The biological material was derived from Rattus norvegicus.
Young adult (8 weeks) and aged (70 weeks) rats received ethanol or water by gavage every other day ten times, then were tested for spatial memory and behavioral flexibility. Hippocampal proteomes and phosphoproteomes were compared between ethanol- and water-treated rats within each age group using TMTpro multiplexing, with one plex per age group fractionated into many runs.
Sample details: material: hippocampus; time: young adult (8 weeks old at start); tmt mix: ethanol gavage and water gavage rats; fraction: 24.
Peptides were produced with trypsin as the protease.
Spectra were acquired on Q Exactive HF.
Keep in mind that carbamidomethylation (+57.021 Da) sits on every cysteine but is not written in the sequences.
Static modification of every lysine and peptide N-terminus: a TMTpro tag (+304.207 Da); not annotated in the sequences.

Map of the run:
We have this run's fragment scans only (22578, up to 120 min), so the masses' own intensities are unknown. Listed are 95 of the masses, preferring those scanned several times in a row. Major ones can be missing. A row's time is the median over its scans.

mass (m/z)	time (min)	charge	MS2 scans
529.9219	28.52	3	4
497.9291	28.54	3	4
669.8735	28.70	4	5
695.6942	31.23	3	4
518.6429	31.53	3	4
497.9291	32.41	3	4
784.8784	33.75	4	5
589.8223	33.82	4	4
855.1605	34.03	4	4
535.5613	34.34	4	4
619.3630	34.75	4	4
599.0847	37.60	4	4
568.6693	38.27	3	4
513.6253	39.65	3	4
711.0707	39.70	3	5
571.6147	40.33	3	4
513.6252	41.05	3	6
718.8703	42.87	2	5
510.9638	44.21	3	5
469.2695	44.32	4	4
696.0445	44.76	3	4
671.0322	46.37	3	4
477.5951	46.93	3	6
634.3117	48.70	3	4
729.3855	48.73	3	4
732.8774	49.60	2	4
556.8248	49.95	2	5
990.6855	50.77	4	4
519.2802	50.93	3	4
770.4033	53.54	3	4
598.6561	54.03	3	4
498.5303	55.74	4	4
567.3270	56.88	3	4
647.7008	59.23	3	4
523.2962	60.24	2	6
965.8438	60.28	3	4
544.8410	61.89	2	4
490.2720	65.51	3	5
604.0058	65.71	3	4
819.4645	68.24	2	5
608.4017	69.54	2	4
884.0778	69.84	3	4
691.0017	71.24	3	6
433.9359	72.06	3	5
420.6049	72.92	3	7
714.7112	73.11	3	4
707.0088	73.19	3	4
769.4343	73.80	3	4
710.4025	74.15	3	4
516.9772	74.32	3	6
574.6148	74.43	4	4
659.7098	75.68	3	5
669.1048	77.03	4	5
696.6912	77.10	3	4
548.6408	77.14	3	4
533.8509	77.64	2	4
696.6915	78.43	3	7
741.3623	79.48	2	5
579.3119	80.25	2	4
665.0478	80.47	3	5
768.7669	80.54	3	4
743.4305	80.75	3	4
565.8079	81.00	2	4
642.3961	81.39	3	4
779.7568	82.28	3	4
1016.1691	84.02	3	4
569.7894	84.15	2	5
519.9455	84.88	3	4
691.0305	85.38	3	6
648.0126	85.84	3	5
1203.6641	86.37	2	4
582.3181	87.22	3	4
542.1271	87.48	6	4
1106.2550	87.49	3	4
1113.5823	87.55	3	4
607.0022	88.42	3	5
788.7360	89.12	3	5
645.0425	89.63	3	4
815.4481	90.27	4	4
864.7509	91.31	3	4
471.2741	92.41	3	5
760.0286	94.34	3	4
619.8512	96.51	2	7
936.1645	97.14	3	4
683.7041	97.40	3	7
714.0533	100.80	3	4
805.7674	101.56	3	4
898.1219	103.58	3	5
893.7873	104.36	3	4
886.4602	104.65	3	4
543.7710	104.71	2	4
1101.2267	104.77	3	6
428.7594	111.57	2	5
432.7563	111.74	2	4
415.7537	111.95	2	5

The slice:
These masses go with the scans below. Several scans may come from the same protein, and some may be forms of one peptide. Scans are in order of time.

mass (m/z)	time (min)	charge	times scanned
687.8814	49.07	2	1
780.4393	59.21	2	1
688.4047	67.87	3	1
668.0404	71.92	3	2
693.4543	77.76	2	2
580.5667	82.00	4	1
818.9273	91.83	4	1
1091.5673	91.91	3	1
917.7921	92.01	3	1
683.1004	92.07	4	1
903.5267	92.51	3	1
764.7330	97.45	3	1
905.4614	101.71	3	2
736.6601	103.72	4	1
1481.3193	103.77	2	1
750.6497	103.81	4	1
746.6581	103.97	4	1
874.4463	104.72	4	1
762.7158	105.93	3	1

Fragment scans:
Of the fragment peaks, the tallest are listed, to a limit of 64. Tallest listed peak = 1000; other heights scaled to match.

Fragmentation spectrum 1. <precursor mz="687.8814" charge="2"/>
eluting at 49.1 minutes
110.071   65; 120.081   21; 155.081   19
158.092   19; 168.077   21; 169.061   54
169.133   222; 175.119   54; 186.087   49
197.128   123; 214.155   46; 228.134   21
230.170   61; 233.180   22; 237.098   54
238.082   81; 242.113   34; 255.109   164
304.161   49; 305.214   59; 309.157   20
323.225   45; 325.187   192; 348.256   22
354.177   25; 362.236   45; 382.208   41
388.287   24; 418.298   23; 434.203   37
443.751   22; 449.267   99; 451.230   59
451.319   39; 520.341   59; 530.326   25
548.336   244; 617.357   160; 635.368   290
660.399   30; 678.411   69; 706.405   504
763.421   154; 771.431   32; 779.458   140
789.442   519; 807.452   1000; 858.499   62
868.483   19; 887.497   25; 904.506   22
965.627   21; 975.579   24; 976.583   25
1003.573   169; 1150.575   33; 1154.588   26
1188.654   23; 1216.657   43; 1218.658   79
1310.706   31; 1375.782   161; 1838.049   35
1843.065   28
Peptide: unknown

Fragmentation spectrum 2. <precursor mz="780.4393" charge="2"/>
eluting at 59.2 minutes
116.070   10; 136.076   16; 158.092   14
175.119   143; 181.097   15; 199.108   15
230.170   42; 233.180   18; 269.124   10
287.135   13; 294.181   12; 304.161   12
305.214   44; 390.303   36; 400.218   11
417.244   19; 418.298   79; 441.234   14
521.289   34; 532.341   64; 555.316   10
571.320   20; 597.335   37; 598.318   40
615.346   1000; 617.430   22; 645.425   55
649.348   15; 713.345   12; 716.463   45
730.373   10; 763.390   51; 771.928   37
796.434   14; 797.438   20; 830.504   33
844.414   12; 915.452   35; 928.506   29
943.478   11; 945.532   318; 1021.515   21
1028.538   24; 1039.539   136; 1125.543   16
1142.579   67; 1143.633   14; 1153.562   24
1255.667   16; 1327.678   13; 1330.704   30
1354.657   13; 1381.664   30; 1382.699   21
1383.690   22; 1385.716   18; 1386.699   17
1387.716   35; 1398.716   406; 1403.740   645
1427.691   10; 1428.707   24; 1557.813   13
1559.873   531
Peptide: LNLANDPTIER
Match confidence: very strong, 99%
Protein: V-type proton ATPase subunit B, brain isoform (Atp6v1b2, P62815)
Fragment matches:
175.119	y1
304.161	y2
417.244	y3
615.346	y5
730.373	y6
844.414	y7
915.452	y8
1028.538	y9
1142.579	y10
418.298	b1
532.341	b2
645.425	b3
716.463	b4
830.504	b5
945.532	b6
1143.633	b8
158.092	y1-17
287.135	y2-17
400.218	y3-17
597.335	y5-18
598.318	y5-17
713.345	y6-17
1125.543	y10-17
928.506	b6-17
390.303	a1
617.430	a3
771.928	parent-17^2
1559.873	parent
181.097	internal-PT-18
199.108	internal-PT
441.234	internal-PTIE
305.214	whole tag

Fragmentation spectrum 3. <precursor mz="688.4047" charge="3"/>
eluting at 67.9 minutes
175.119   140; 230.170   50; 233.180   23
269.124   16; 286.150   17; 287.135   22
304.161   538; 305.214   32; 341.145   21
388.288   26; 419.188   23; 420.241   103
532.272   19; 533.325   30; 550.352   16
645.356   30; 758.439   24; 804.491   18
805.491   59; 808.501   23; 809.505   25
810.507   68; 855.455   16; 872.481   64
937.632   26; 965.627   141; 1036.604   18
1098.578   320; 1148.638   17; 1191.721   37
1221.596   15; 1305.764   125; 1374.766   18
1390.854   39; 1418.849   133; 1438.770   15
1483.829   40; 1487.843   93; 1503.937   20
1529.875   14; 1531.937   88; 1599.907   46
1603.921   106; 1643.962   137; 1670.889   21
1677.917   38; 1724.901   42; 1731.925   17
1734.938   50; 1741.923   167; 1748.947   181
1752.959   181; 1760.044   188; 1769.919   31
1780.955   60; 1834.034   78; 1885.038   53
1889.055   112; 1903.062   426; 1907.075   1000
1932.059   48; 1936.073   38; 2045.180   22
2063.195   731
Peptide: DLKPENLLLDER
Match confidence: strong, 90%
Alternative assignments: DIKPENLLLDER [very weak, 10%]
Protein: a variant or close relative of Serine/threonine-protein kinase BRSK1 (Brsk1, B2DD29)
Fragment matches, assuming the first:
175.119	y1
304.161	y2
419.188	y3
532.272	y4
645.356	y5
758.439	y6
872.481	y7
1098.578	y9
1643.962	y11
420.241	b1
533.325	b2
965.627	b3
1191.721	b5
1305.764	b6
1418.849	b7
1531.937	b8
1760.044	b10
286.150	y2-18
287.135	y2-17
855.455	y7-17
937.632	a3
1390.854	a7
1503.937	a8
2063.195	parent
341.145	internal-PEN
305.214	whole tag

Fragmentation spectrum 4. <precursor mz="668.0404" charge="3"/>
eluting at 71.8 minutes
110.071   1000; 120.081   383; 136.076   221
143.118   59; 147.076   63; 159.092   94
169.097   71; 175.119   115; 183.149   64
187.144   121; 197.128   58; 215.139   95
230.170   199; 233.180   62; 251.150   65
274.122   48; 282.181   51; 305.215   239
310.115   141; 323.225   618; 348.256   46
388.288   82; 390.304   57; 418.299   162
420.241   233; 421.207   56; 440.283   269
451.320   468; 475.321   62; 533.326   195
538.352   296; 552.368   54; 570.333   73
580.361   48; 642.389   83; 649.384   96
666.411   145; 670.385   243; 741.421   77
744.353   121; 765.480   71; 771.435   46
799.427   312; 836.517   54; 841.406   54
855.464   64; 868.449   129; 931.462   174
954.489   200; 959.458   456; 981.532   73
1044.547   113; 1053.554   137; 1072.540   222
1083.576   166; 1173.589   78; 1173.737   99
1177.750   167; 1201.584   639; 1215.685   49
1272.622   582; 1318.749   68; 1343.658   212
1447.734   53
Peptide: none found

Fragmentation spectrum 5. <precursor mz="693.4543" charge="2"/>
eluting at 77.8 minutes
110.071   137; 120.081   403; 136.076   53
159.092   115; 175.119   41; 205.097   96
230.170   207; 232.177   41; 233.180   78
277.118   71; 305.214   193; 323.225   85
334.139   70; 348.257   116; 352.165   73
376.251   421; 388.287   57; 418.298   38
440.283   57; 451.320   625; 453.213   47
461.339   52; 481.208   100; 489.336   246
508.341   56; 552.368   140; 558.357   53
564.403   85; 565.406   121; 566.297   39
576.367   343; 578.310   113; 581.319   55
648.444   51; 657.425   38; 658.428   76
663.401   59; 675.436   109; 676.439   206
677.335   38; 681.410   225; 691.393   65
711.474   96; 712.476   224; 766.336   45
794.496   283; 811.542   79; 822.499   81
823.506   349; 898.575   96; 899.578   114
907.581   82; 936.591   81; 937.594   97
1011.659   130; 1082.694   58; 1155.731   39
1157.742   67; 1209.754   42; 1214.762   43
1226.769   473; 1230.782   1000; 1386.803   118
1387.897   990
Peptide: AISVFIK
Match confidence: weak, 45%
Alternative assignments: AISVFLK [weak, 45%]; ALSVFIK [very weak, 10%]
Protein: Pituitary adenylate cyclase-activating polypeptide type I receptor (Adcyap1r1, P32215) (or a close relative)
Fragment matches, assuming the first:
451.320	y1
564.403	y2
711.474	y3
376.251	b1
489.336	b2
576.367	b3
675.436	b4
822.499	b5
440.283	y5-18^2
558.357	b3-18
657.425	b4-18
348.257	a1
461.339	a2
120.081	imm. F
305.214	whole tag

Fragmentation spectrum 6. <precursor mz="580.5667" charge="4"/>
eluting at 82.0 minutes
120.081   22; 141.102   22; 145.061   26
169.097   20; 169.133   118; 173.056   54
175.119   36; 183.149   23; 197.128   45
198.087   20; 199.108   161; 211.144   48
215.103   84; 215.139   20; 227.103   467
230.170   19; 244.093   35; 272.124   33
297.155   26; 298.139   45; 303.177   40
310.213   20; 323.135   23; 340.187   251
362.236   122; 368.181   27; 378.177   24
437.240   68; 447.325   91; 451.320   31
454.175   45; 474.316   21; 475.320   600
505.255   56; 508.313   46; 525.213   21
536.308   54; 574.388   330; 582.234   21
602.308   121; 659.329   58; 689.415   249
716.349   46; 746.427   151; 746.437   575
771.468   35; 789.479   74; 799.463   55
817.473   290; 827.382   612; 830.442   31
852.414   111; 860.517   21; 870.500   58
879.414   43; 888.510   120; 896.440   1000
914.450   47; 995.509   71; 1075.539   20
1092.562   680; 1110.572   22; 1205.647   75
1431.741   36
Peptide: GIVN(-nh3)GAAPELPVPTGGPMAGAR
Match confidence: moderate, 70%
Protein: V-type proton ATPase subunit B, brain isoform (Atp6v1b2, P62815), if the peptide is right
Fragment matches:
175.119	y1
303.177	y3
505.255	y5
602.308	y6
659.329	y7
716.349	y8
914.450	y10
1110.572	y12
362.236	b1
475.320	b2
574.388	b3
799.463	b6
870.500	b7
896.440	y10-18
995.509	y11-18
1092.562	y12-18
1205.647	y13-18
1431.741	y15-18
447.325	a2
771.468	a6
141.102	internal-AP-28
169.097	internal-AP
169.133	internal-PV-28
183.149	internal-LP-28
197.128	internal-PV
199.108	internal-PT
211.144	internal-LP
227.103	internal-PE
297.155	internal-GAAP
298.139	internal-APE
310.213	internal-LPV
340.187	internal-PEL
437.240	internal-PELP
536.308	internal-PELPV

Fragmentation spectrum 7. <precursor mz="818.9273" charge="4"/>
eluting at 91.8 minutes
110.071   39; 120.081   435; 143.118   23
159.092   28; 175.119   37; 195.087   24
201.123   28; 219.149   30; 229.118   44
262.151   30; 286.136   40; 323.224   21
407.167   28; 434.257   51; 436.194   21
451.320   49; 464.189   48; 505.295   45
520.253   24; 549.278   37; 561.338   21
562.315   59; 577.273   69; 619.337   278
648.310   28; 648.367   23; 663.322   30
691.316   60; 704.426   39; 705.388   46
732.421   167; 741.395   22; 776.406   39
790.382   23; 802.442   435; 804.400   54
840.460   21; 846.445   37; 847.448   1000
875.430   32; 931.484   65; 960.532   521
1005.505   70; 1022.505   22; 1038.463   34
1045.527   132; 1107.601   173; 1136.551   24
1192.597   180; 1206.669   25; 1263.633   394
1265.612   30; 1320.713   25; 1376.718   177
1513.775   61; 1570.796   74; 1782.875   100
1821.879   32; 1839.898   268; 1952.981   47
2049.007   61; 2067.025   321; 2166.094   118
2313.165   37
Peptide: EAGGIDLFVGGIGPDGHIAFNEPGSSLVSR
Match confidence: very strong, 99%
Protein: Glucosamine-6-phosphate isomerase (Gnpda2, F7FL82)
Fragment matches:
175.119	y1
262.151	y2
561.338	y5
648.367	y6
705.388	y7
802.442	y8
931.484	y9
1045.527	y10
1192.597	y11
1263.633	y12
1376.718	y13
1513.775	y14
1570.796	y15
1782.875	y17
1839.898	y18
1952.981	y19
1005.505	y20^2
2067.025	y21
2166.094	y22
2313.165	y23
434.257	b1
505.295	b2
562.315	b3
619.337	b4
732.421	b5
847.448	b6
960.532	b7
1107.601	b8
1206.669	b9
1320.713	b11
1821.879	y18-18
2049.007	y21-18
704.426	a5
195.087	internal-GH
201.123	internal-SL
229.118	internal-ID
407.167	internal-PDGH
520.253	internal-PDGHI
110.071	imm. H
120.081	imm. F

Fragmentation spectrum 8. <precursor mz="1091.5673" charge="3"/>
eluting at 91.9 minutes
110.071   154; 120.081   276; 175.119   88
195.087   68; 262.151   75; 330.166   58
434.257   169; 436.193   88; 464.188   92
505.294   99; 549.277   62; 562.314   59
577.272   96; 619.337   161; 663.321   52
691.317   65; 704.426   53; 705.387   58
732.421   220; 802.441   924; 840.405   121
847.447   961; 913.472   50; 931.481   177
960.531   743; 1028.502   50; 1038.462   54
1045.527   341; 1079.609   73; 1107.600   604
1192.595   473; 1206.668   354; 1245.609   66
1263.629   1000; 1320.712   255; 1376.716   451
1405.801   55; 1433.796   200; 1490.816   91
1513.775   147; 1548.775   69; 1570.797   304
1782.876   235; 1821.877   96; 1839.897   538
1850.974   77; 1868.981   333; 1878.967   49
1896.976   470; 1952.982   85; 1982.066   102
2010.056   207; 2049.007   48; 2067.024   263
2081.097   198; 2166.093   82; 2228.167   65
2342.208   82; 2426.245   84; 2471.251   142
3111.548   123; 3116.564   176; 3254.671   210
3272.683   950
The same neutral mass as scan 7, in a different charge state and at about the same time. The peaks in common include scan 7's y13, y14, y15, y17, y18, y19, y21 and y22.
Peptide: EAGGIDLFVGGIGPDGHIAFNEPGSSLVSR
Match confidence: very strong, 99%
Protein: Glucosamine-6-phosphate isomerase (Gnpda2, F7FL82)
Fragment matches:
175.119	y1
262.151	y2
705.387	y7
802.441	y8
931.481	y9
1045.527	y10
1192.595	y11
1263.629	y12
1376.716	y13
1513.775	y14
1570.797	y15
1782.876	y17
1839.897	y18
1952.982	y19
2067.024	y21
2166.093	y22
2426.245	y24
434.257	b1
505.294	b2
562.314	b3
619.337	b4
732.421	b5
847.447	b6
960.531	b7
1107.600	b8
1206.668	b9
1320.712	b11
1433.796	b12
1490.816	b13
1896.976	b17
2010.056	b18
2081.097	b19
2228.167	b20
2342.208	b21
2471.251	b22
913.472	y9-18
1028.502	y10-17
1821.877	y18-18
2049.007	y21-18
1878.967	b17-18
704.426	a5
1079.609	a8
1405.801	a12
1868.981	a17
1982.066	a18
3272.683	parent
195.087	internal-GH
110.071	imm. H
120.081	imm. F

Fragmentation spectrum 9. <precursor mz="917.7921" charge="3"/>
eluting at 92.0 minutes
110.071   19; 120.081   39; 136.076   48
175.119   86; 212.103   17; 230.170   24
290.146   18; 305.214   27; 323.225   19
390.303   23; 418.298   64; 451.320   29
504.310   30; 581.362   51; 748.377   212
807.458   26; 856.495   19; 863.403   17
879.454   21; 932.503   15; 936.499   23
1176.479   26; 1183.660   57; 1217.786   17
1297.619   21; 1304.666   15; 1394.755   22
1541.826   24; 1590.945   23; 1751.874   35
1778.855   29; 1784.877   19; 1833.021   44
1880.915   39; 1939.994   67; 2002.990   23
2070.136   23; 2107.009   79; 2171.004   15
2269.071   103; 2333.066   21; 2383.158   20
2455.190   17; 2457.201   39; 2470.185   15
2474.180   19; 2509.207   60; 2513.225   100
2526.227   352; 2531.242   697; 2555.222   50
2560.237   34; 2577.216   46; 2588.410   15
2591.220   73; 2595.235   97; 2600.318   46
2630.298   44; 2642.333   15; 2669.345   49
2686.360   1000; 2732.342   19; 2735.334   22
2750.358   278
Peptide: IYPEEM(ox)IQTGISAIDGMNSIAR, carrying a sodium ion in place of a proton (+21.982 Da) at an undetermined site
Match confidence: weak, 40%
Protein: V-type proton ATPase subunit B, brain isoform (Atp6v1b2, P62815), if the peptide is right
Fragment matches:
175.119	y1
748.377	y7
863.403	y8
1304.666	y13
2171.004	y20
418.298	b1
581.362	b2
807.458	b4
1880.915	y18-64
2107.009	y20-64
1939.994	b15-64
2560.237	b21-17
390.303	a1
136.076	imm. Y
305.214	whole tag

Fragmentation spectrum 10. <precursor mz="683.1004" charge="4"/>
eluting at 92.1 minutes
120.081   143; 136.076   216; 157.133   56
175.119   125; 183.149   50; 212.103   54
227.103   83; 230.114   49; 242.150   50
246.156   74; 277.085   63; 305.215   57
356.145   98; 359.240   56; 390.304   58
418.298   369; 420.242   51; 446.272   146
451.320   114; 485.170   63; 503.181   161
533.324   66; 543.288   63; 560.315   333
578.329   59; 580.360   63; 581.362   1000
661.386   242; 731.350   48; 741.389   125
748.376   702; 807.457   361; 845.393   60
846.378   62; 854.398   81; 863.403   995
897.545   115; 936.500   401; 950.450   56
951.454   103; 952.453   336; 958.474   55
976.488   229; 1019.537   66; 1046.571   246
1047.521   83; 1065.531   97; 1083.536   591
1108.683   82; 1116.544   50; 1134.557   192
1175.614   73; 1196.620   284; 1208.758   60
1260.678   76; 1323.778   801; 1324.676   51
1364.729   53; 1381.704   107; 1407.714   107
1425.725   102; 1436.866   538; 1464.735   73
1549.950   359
Peptide: IYPEEM(ox)IQTGISAIDGMNSIAR
Match confidence: very strong, 99%
Protein: V-type proton ATPase subunit B, brain isoform (Atp6v1b2, P62815)
Fragment matches:
175.119	y1
246.156	y2
359.240	y3
446.272	y4
560.315	y5
748.376	y7
863.403	y8
976.488	y9
1047.521	y10
1134.557	y11
418.298	b1
581.362	b2
807.457	b4
936.500	b5
1083.536	b6
1196.620	b7
1324.676	b8
1425.725	b9
543.288	y5-17
731.350	y7-17
845.393	y8-18
846.378	y8-17
958.474	y9-18
1116.544	y11-18
1019.537	b6-64
1065.531	b6-18
1260.678	b8-64
1407.714	b9-18
1464.735	b10-18
390.304	a1
212.103	internal-QT-18
227.103	internal-PE
230.114	internal-QT
242.150	internal-IQ
277.085	internal-EM(ox)
356.145	internal-PEE
503.181	internal-PEEM(ox)
136.076	imm. Y
305.215	whole tag

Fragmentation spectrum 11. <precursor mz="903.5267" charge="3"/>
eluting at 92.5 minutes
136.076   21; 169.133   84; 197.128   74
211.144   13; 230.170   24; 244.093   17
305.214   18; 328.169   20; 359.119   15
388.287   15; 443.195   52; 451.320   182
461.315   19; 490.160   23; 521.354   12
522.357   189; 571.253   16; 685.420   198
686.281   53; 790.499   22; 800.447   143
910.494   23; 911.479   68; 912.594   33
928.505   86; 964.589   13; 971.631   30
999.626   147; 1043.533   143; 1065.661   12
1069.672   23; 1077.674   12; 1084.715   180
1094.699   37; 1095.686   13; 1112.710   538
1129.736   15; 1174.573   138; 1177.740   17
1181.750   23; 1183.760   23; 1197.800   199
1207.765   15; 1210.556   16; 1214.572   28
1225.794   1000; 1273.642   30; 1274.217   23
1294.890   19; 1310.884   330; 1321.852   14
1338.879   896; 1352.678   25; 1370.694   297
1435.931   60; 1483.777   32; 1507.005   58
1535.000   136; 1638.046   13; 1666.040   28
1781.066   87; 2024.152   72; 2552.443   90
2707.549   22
Peptide: RPILQSLLLPVMDQDYAK
Match confidence: very strong, 99%
Protein: ER membrane protein complex subunit 1 (Emc1, A0A8I5ZYA8)
Fragment matches:
451.320	y1
522.357	y2
685.420	y3
800.447	y4
928.505	y5
1043.533	y6
1174.573	y7
1273.642	y8
1370.694	y9
1483.777	y10
461.315	b1
912.594	b5
999.626	b6
1112.710	b7
1225.794	b8
1338.879	b9
1435.931	b10
1535.000	b11
1666.040	b12
1781.066	b13
2024.152	b15
910.494	y5-18
911.479	y5-17
1352.678	y9-18
1094.699	b7-18
1095.686	b7-17
1321.852	b9-17
971.631	a6
1084.715	a7
1197.800	a8
1310.884	a9
1507.005	a11
1638.046	a12
169.133	internal-PV-28
197.128	internal-PV
211.144	internal-PI
244.093	internal-DQ
328.169	internal-PVM
359.119	internal-DQD
443.195	internal-PVMD
490.160	internal-MDQD
571.253	internal-PVMDQ
686.281	internal-PVMDQD
136.076	imm. Y
305.214	whole tag

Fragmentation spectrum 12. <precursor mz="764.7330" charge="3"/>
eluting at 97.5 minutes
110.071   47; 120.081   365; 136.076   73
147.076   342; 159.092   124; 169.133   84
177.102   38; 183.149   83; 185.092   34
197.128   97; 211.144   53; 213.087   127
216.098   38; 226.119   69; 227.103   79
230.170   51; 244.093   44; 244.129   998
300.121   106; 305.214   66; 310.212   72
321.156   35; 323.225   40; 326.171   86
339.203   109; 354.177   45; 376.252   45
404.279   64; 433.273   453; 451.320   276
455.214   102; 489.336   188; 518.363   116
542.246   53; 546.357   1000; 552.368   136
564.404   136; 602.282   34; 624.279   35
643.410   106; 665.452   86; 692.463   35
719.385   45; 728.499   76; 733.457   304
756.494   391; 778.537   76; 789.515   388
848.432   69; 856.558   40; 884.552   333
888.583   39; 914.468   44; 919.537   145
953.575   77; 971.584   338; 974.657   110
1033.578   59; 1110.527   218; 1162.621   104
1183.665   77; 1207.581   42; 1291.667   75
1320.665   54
Peptide: QIPLQSPDLEFGSGFQPQ
Match confidence: very strong, 99%
Protein: ER membrane protein complex subunit 1 (Emc1, A0A8I5ZYA8)
Fragment matches:
147.076	y1
244.129	y2
433.273	b1
546.357	b2
643.410	b3
756.494	b4
884.552	b5
971.584	b6
1183.665	b8
226.119	y2-18
227.103	y2-17
354.177	y3-18
953.575	b6-18
518.363	a2
728.499	a4
856.558	a5
183.149	internal-IP-28
185.092	internal-SP
211.144	internal-IP
213.087	internal-PD
216.098	internal-QS
300.121	internal-SPD
326.171	internal-PDL
339.203	internal-PLQ
455.214	internal-PDLE
602.282	internal-PDLEF
120.081	imm. F
305.214	whole tag

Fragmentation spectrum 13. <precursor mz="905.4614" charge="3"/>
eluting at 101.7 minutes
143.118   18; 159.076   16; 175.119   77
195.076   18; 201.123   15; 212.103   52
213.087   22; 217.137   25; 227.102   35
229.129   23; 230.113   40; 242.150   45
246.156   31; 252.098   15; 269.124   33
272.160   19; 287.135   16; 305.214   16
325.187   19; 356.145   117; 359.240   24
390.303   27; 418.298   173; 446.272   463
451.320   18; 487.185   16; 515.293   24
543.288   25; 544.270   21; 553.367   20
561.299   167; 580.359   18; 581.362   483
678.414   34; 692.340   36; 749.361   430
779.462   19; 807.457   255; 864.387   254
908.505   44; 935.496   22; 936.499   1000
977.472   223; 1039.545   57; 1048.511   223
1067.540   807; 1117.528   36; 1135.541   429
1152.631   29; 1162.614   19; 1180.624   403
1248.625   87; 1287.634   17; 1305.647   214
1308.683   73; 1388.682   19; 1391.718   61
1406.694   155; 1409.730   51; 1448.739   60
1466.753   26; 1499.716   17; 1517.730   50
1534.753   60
Compared with scan 10, the neutral mass is about 15.01 Da lighter. The peaks in common include that scan's b1, b2, b4, b5, y1, y2, y3 and y4.
Peptide: IYPEEMIQTGISAIDGMN(deam)SIAR
Match confidence: very strong, 99%
Protein: V-type proton ATPase subunit B, brain isoform (Atp6v1b2, P62815)
Fragment matches:
175.119	y1
246.156	y2
359.240	y3
446.272	y4
561.299	y5
692.340	y6
749.361	y7
864.387	y8
977.472	y9
1048.511	y10
1135.541	y11
1248.625	y12
1305.647	y13
1406.694	y14
1534.753	y15
418.298	b1
581.362	b2
678.414	b3
807.457	b4
936.499	b5
1067.540	b6
1180.624	b7
1308.683	b8
1409.730	b9
1466.753	b10
229.129	y2-17
543.288	y5-18
544.270	y5-17
1117.528	y11-18
1287.634	y13-18
1388.682	y14-18
1517.730	y15-17
1162.614	b7-18
1391.718	b9-18
1448.739	b10-18
390.303	a1
553.367	a2
779.462	a4
908.505	a5
1039.545	a6
1152.631	a7
159.076	internal-TG
201.123	internal-IS
212.103	internal-QT-18
227.102	internal-PE
230.113	internal-QT
242.150	internal-IQ
269.124	internal-QTG-18
272.160	internal-TGI
287.135	internal-QTG
356.145	internal-PEE
487.185	internal-PEEM
305.214	whole tag

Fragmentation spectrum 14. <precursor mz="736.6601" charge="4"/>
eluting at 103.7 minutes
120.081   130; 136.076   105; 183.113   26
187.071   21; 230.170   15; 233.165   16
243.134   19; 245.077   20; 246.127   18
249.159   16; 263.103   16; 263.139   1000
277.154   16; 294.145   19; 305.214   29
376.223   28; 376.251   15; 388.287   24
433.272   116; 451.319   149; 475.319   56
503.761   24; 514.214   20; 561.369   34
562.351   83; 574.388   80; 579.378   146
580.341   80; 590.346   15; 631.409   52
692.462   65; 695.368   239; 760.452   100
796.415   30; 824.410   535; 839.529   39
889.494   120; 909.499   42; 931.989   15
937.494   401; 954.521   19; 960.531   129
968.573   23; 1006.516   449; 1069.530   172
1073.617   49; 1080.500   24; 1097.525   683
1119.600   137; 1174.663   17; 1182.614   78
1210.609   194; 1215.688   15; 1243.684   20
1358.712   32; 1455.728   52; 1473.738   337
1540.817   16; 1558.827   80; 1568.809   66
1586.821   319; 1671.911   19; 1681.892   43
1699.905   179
Peptide: AVVGEEALTS(-h2o)DDLLYLEFLQK
Match confidence: weak, 50%
Alternative assignments: AVVGEEALTSD(-h2o)DLLYLEFLQK [very weak, 20%]; AVVGEEALTSDD(-h2o)LLYLEFLQK [very weak, 10%]; AVVGEEALT(-h2o)SDDLLYLEFLQK [very weak, 5%]
Protein: V-type proton ATPase subunit B, brain isoform (Atp6v1b2, P62815)
Fragment matches, assuming the first:
451.319	y1
579.378	y2
692.462	y3
839.529	y4
968.573	y5
376.251	b1
475.319	b2
574.388	b3
631.409	b4
760.452	b5
889.494	b6
960.531	b7
1073.617	b8
1174.663	b9
1243.684	b10
1358.712	b11
1473.738	b12
1586.821	b13
1699.905	b14
561.369	y2-18
562.351	y2-17
1455.728	b12-18
1568.809	b13-18
1681.892	b14-18
1215.688	a10
1558.827	a13
1671.911	a14
120.081	imm. F
136.076	imm. Y
305.214	whole tag

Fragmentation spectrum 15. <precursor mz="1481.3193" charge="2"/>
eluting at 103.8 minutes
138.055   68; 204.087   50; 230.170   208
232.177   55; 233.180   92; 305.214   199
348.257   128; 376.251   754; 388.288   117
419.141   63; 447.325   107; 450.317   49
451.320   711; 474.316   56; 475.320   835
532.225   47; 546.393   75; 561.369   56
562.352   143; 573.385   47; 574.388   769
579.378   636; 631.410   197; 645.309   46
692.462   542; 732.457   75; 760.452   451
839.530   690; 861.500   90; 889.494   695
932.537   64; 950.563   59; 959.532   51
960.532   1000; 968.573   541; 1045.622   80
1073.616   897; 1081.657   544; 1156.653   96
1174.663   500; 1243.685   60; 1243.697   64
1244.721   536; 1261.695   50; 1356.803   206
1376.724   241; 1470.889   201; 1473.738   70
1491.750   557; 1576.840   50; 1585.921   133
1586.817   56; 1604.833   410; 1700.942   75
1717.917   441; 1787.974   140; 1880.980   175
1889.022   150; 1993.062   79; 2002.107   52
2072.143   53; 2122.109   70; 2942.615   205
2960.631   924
Peptide: AVVGEEALTSDDLLYLEFLQK
Match confidence: very strong, 99%
Protein: V-type proton ATPase subunit B, brain isoform (Atp6v1b2, P62815)
Fragment matches:
451.320	y1
579.378	y2
692.462	y3
839.530	y4
968.573	y5
1081.657	y6
1244.721	y7
1470.889	y9
1585.921	y10
1700.942	y11
1787.974	y12
1889.022	y13
2002.107	y14
376.251	b1
475.320	b2
574.388	b3
631.410	b4
760.452	b5
889.494	b6
960.532	b7
1073.616	b8
1174.663	b9
1261.695	b10
1376.724	b11
1491.750	b12
1604.833	b13
1717.917	b14
1880.980	b15
561.369	y2-18
562.352	y2-17
950.563	y5-18
1156.653	b9-18
1243.685	b10-18
1473.738	b12-18
1586.817	b13-18
348.257	a1
447.325	a2
546.393	a3
732.457	a5
861.500	a6
932.537	a7
1045.622	a8
1576.840	a13
419.141	internal-TSDD
305.214	whole tag

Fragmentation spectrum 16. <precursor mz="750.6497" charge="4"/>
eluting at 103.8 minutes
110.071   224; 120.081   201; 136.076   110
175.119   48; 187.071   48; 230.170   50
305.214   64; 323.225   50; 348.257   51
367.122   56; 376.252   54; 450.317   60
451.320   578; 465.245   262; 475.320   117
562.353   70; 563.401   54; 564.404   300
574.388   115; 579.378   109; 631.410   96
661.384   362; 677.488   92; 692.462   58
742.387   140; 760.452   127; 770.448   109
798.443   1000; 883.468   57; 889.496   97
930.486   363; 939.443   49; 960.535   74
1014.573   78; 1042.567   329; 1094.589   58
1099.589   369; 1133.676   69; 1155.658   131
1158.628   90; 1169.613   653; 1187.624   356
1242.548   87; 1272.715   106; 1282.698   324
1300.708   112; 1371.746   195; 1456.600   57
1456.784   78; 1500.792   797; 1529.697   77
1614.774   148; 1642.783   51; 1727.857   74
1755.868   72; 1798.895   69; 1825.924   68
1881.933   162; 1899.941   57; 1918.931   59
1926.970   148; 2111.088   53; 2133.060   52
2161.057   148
Against scan 15, this peptide measures about 37.95 Da heavier. Recurring here: that scan's b3, b4, b5, b6, b7, y1, y2 and y3. Shifted by that mass: scan 15's b12 to 1529.697, b13 to 1642.783, b14 to 1755.868, b15 to 1918.931, y12 to 1825.924.
Peptide: AVVGEEALTSDDLLYLEFLQK plus a calcium ion in place of two protons (+37.947 Da), site not determined
Match confidence: strong, 90%
Protein: V-type proton ATPase subunit B, brain isoform (Atp6v1b2, P62815)
Fragment matches:
451.320	y1
579.378	y2
692.462	y3
1825.924	y12
1926.970	y13
2111.088	y15
376.252	b1
475.320	b2
574.388	b3
631.410	b4
760.452	b5
889.496	b6
960.535	b7
1529.697	b12
1642.783	b13
1755.868	b14
1918.931	b15
2161.057	b17
562.353	y2-17
348.257	a1
2133.060	a17
120.081	imm. F
136.076	imm. Y
305.214	whole tag

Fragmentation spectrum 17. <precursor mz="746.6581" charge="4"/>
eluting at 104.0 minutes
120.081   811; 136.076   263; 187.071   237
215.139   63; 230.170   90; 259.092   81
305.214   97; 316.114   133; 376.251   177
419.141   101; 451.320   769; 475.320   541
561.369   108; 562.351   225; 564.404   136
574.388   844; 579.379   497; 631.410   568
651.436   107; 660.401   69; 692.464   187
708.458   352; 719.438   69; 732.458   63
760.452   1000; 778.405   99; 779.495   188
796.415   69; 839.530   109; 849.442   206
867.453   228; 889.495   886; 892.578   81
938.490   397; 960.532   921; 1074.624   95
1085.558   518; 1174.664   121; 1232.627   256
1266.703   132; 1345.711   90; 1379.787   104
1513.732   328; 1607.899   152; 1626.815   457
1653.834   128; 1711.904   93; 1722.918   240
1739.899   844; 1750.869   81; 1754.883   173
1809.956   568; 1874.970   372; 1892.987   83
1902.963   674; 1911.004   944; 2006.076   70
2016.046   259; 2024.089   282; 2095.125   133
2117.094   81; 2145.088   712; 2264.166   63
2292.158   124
Compared with scan 15, this peptide measures about 21.98 Da heavier. Recurring here: that scan's b5, b6, b7, b9, y1, y2, y3 and y4. Moved by the same mass: scan 15's b12 to 1513.732, b13 to 1626.815, b14 to 1739.899, b15 to 1902.963, y11 to 1722.918.
Peptide: AVVGEEALTSDDLLYLEFLQK with a sodium ion in place of a proton (+21.982 Da) (unlocalised)
Match confidence: strong, 90%
Protein: V-type proton ATPase subunit B, brain isoform (Atp6v1b2, P62815)
Fragment matches:
451.320	y1
579.379	y2
692.464	y3
839.530	y4
1722.918	y11
1809.956	y12
1911.004	y13
2024.089	y14
2095.125	y15
376.251	b1
475.320	b2
574.388	b3
631.410	b4
760.452	b5
889.495	b6
960.532	b7
1174.664	b9
1513.732	b12
1626.815	b13
1739.899	b14
1902.963	b15
2016.046	b16
2145.088	b17
2292.158	b18
561.369	y2-18
562.351	y2-17
1892.987	y13-18
2006.076	y14-18
732.458	a5
1711.904	a14
1874.970	a15
2117.094	a17
2264.166	a18
187.071	internal-GE
215.139	internal-LT
259.092	internal-EE
316.114	internal-GEE
120.081	imm. F
136.076	imm. Y
305.214	whole tag

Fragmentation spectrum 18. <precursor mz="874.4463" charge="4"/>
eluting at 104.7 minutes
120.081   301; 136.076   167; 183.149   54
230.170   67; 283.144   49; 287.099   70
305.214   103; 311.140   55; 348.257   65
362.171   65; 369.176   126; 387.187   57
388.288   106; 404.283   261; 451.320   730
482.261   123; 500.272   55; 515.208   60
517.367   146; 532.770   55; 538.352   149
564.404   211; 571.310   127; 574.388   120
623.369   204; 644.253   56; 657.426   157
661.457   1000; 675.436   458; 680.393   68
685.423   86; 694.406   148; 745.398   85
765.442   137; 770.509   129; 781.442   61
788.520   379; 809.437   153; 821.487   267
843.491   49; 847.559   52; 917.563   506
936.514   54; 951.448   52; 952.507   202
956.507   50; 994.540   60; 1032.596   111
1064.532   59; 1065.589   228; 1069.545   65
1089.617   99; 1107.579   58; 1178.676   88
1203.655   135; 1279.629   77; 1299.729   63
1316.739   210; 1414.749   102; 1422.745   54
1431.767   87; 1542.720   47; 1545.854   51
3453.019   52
Peptide: VLGTLEN(deam)GNLDLYFVDFGDNGDCPLK
Match confidence: very strong, 98%
Protein: Tudor and KH domain-containing protein (Tdrkh, A6K2Q7)
Fragment matches:
451.320	y1
564.404	y2
661.457	y3
821.487	y4
936.514	y5
1107.579	y7
1279.629	y9
404.283	b1
517.367	b2
574.388	b3
675.436	b4
788.520	b5
917.563	b6
1032.596	b7
1089.617	b8
1203.655	b9
1316.739	b10
1431.767	b11
657.426	b4-18
770.509	b5-18
1414.749	b11-17
283.144	internal-YF-28
287.099	internal-N(deam)GN
311.140	internal-YF
362.171	internal-FVD
120.081	imm. F
136.076	imm. Y
305.214	whole tag

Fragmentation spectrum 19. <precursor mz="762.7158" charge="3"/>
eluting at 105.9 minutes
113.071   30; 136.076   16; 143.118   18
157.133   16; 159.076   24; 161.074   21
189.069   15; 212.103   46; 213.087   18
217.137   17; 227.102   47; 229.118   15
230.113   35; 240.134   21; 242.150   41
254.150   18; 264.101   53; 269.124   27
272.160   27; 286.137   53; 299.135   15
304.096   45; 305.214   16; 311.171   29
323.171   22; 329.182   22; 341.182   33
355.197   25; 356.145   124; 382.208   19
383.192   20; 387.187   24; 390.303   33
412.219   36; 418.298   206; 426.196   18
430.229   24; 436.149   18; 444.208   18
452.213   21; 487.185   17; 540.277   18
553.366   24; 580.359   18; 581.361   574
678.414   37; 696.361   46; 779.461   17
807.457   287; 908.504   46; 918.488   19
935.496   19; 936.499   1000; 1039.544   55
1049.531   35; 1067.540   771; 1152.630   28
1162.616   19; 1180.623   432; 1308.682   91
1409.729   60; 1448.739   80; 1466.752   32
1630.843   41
Against scan 13, this peptide measures about 428.24 Da lighter. The peaks in common include that scan's b3, b4, b5, b6, b7, b8, b9 and b10. Shifted by that mass: scan 13's y6 to 264.101 (y2 here), y8 to 436.149 (y4 here).
Peptide: IYPEEMIQTGISAIDGMN
Match confidence: very strong, 99%
Protein: V-type proton ATPase subunit B, brain isoform (Atp6v1b2, P62815)
Fragment matches:
264.101	y2
436.149	y4
418.298	b1
581.361	b2
678.414	b3
807.457	b4
936.499	b5
1067.540	b6
1180.623	b7
1308.682	b8
1409.729	b9
1466.752	b10
304.096	y3-17
918.488	b5-18
1049.531	b6-18
1162.616	b7-18
1448.739	b10-18
390.303	a1
553.366	a2
779.461	a4
908.504	a5
1039.544	a6
1152.630	a7
159.076	internal-TG
161.074	internal-GM-28
189.069	internal-GM
212.103	internal-QT-18
227.102	internal-PE
229.118	internal-ID
230.113	internal-QT
242.150	internal-IQ
254.150	internal-TGI-18
272.160	internal-TGI
329.182	internal-GISA
356.145	internal-PEE
387.187	internal-SAID
487.185	internal-PEEM
136.076	imm. Y
305.214	whole tag

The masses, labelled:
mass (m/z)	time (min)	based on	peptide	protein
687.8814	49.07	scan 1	unassigned	-
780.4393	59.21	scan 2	LNLANDPTIER	Atp6v1b2
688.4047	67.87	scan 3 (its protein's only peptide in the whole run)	DLKPENLLLDER	a variant or close relative of Brsk1 (rests on one peptide)
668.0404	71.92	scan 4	unassigned	-
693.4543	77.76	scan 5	AISVFIK (I or L uncertain)	Adcyap1r1 (or a close relative)
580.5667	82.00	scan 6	GIVN(-nh3)GAAPELPVPTGGPMAGAR (uncertain)	Atp6v1b2, if the peptide is right
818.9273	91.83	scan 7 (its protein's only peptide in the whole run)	EAGGIDLFVGGIGPDGHIAFNEPGSSLVSR	Gnpda2 (rests on one peptide)
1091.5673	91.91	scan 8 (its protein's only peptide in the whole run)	EAGGIDLFVGGIGPDGHIAFNEPGSSLVSR	Gnpda2 (rests on one peptide)
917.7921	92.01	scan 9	IYPEEM(ox)IQTGISAIDGMNSIAR plus a sodium ion in place of a proton (+21.982 Da), site not determined (only a guess)	Atp6v1b2, if the peptide is right
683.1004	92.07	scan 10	IYPEEM(ox)IQTGISAIDGMNSIAR	Atp6v1b2
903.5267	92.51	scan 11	RPILQSLLLPVMDQDYAK	Emc1
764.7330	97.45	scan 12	QIPLQSPDLEFGSGFQPQ	Emc1
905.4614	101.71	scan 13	IYPEEMIQTGISAIDGMN(deam)SIAR	Atp6v1b2
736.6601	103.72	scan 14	AVVGEEALTS(-h2o)DDLLYLEFLQK (site uncertain)	Atp6v1b2
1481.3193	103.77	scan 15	AVVGEEALTSDDLLYLEFLQK	Atp6v1b2
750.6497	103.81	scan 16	AVVGEEALTSDDLLYLEFLQK and a calcium ion in place of two protons (+37.947 Da), position not fixed by the fragments	Atp6v1b2
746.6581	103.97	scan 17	AVVGEEALTSDDLLYLEFLQK with a sodium ion in place of a proton (+21.982 Da); the site is not settled	Atp6v1b2
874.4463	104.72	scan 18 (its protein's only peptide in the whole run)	VLGTLEN(deam)GNLDLYFVDFGDNGDCPLK	Tdrkh (rests on one peptide)
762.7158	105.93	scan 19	IYPEEMIQTGISAIDGMN	Atp6v1b2

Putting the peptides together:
- Scans 2, 10, 13, 14, 15, 16, 17 and 19: 4 peptides of V-type proton ATPase subunit B, brain isoform (Atp6v1b2, P62815). These scans cover residues 164-185, 261-271 and 437-457 of its 511 residues. Scans 6 and 9 may belong here too.
- Scans 11 and 12: 2 peptides of ER membrane protein complex subunit 1 (Emc1, A0A8I5ZYA8). These scans cover residues 258-275 and 624-641 of its 996 residues.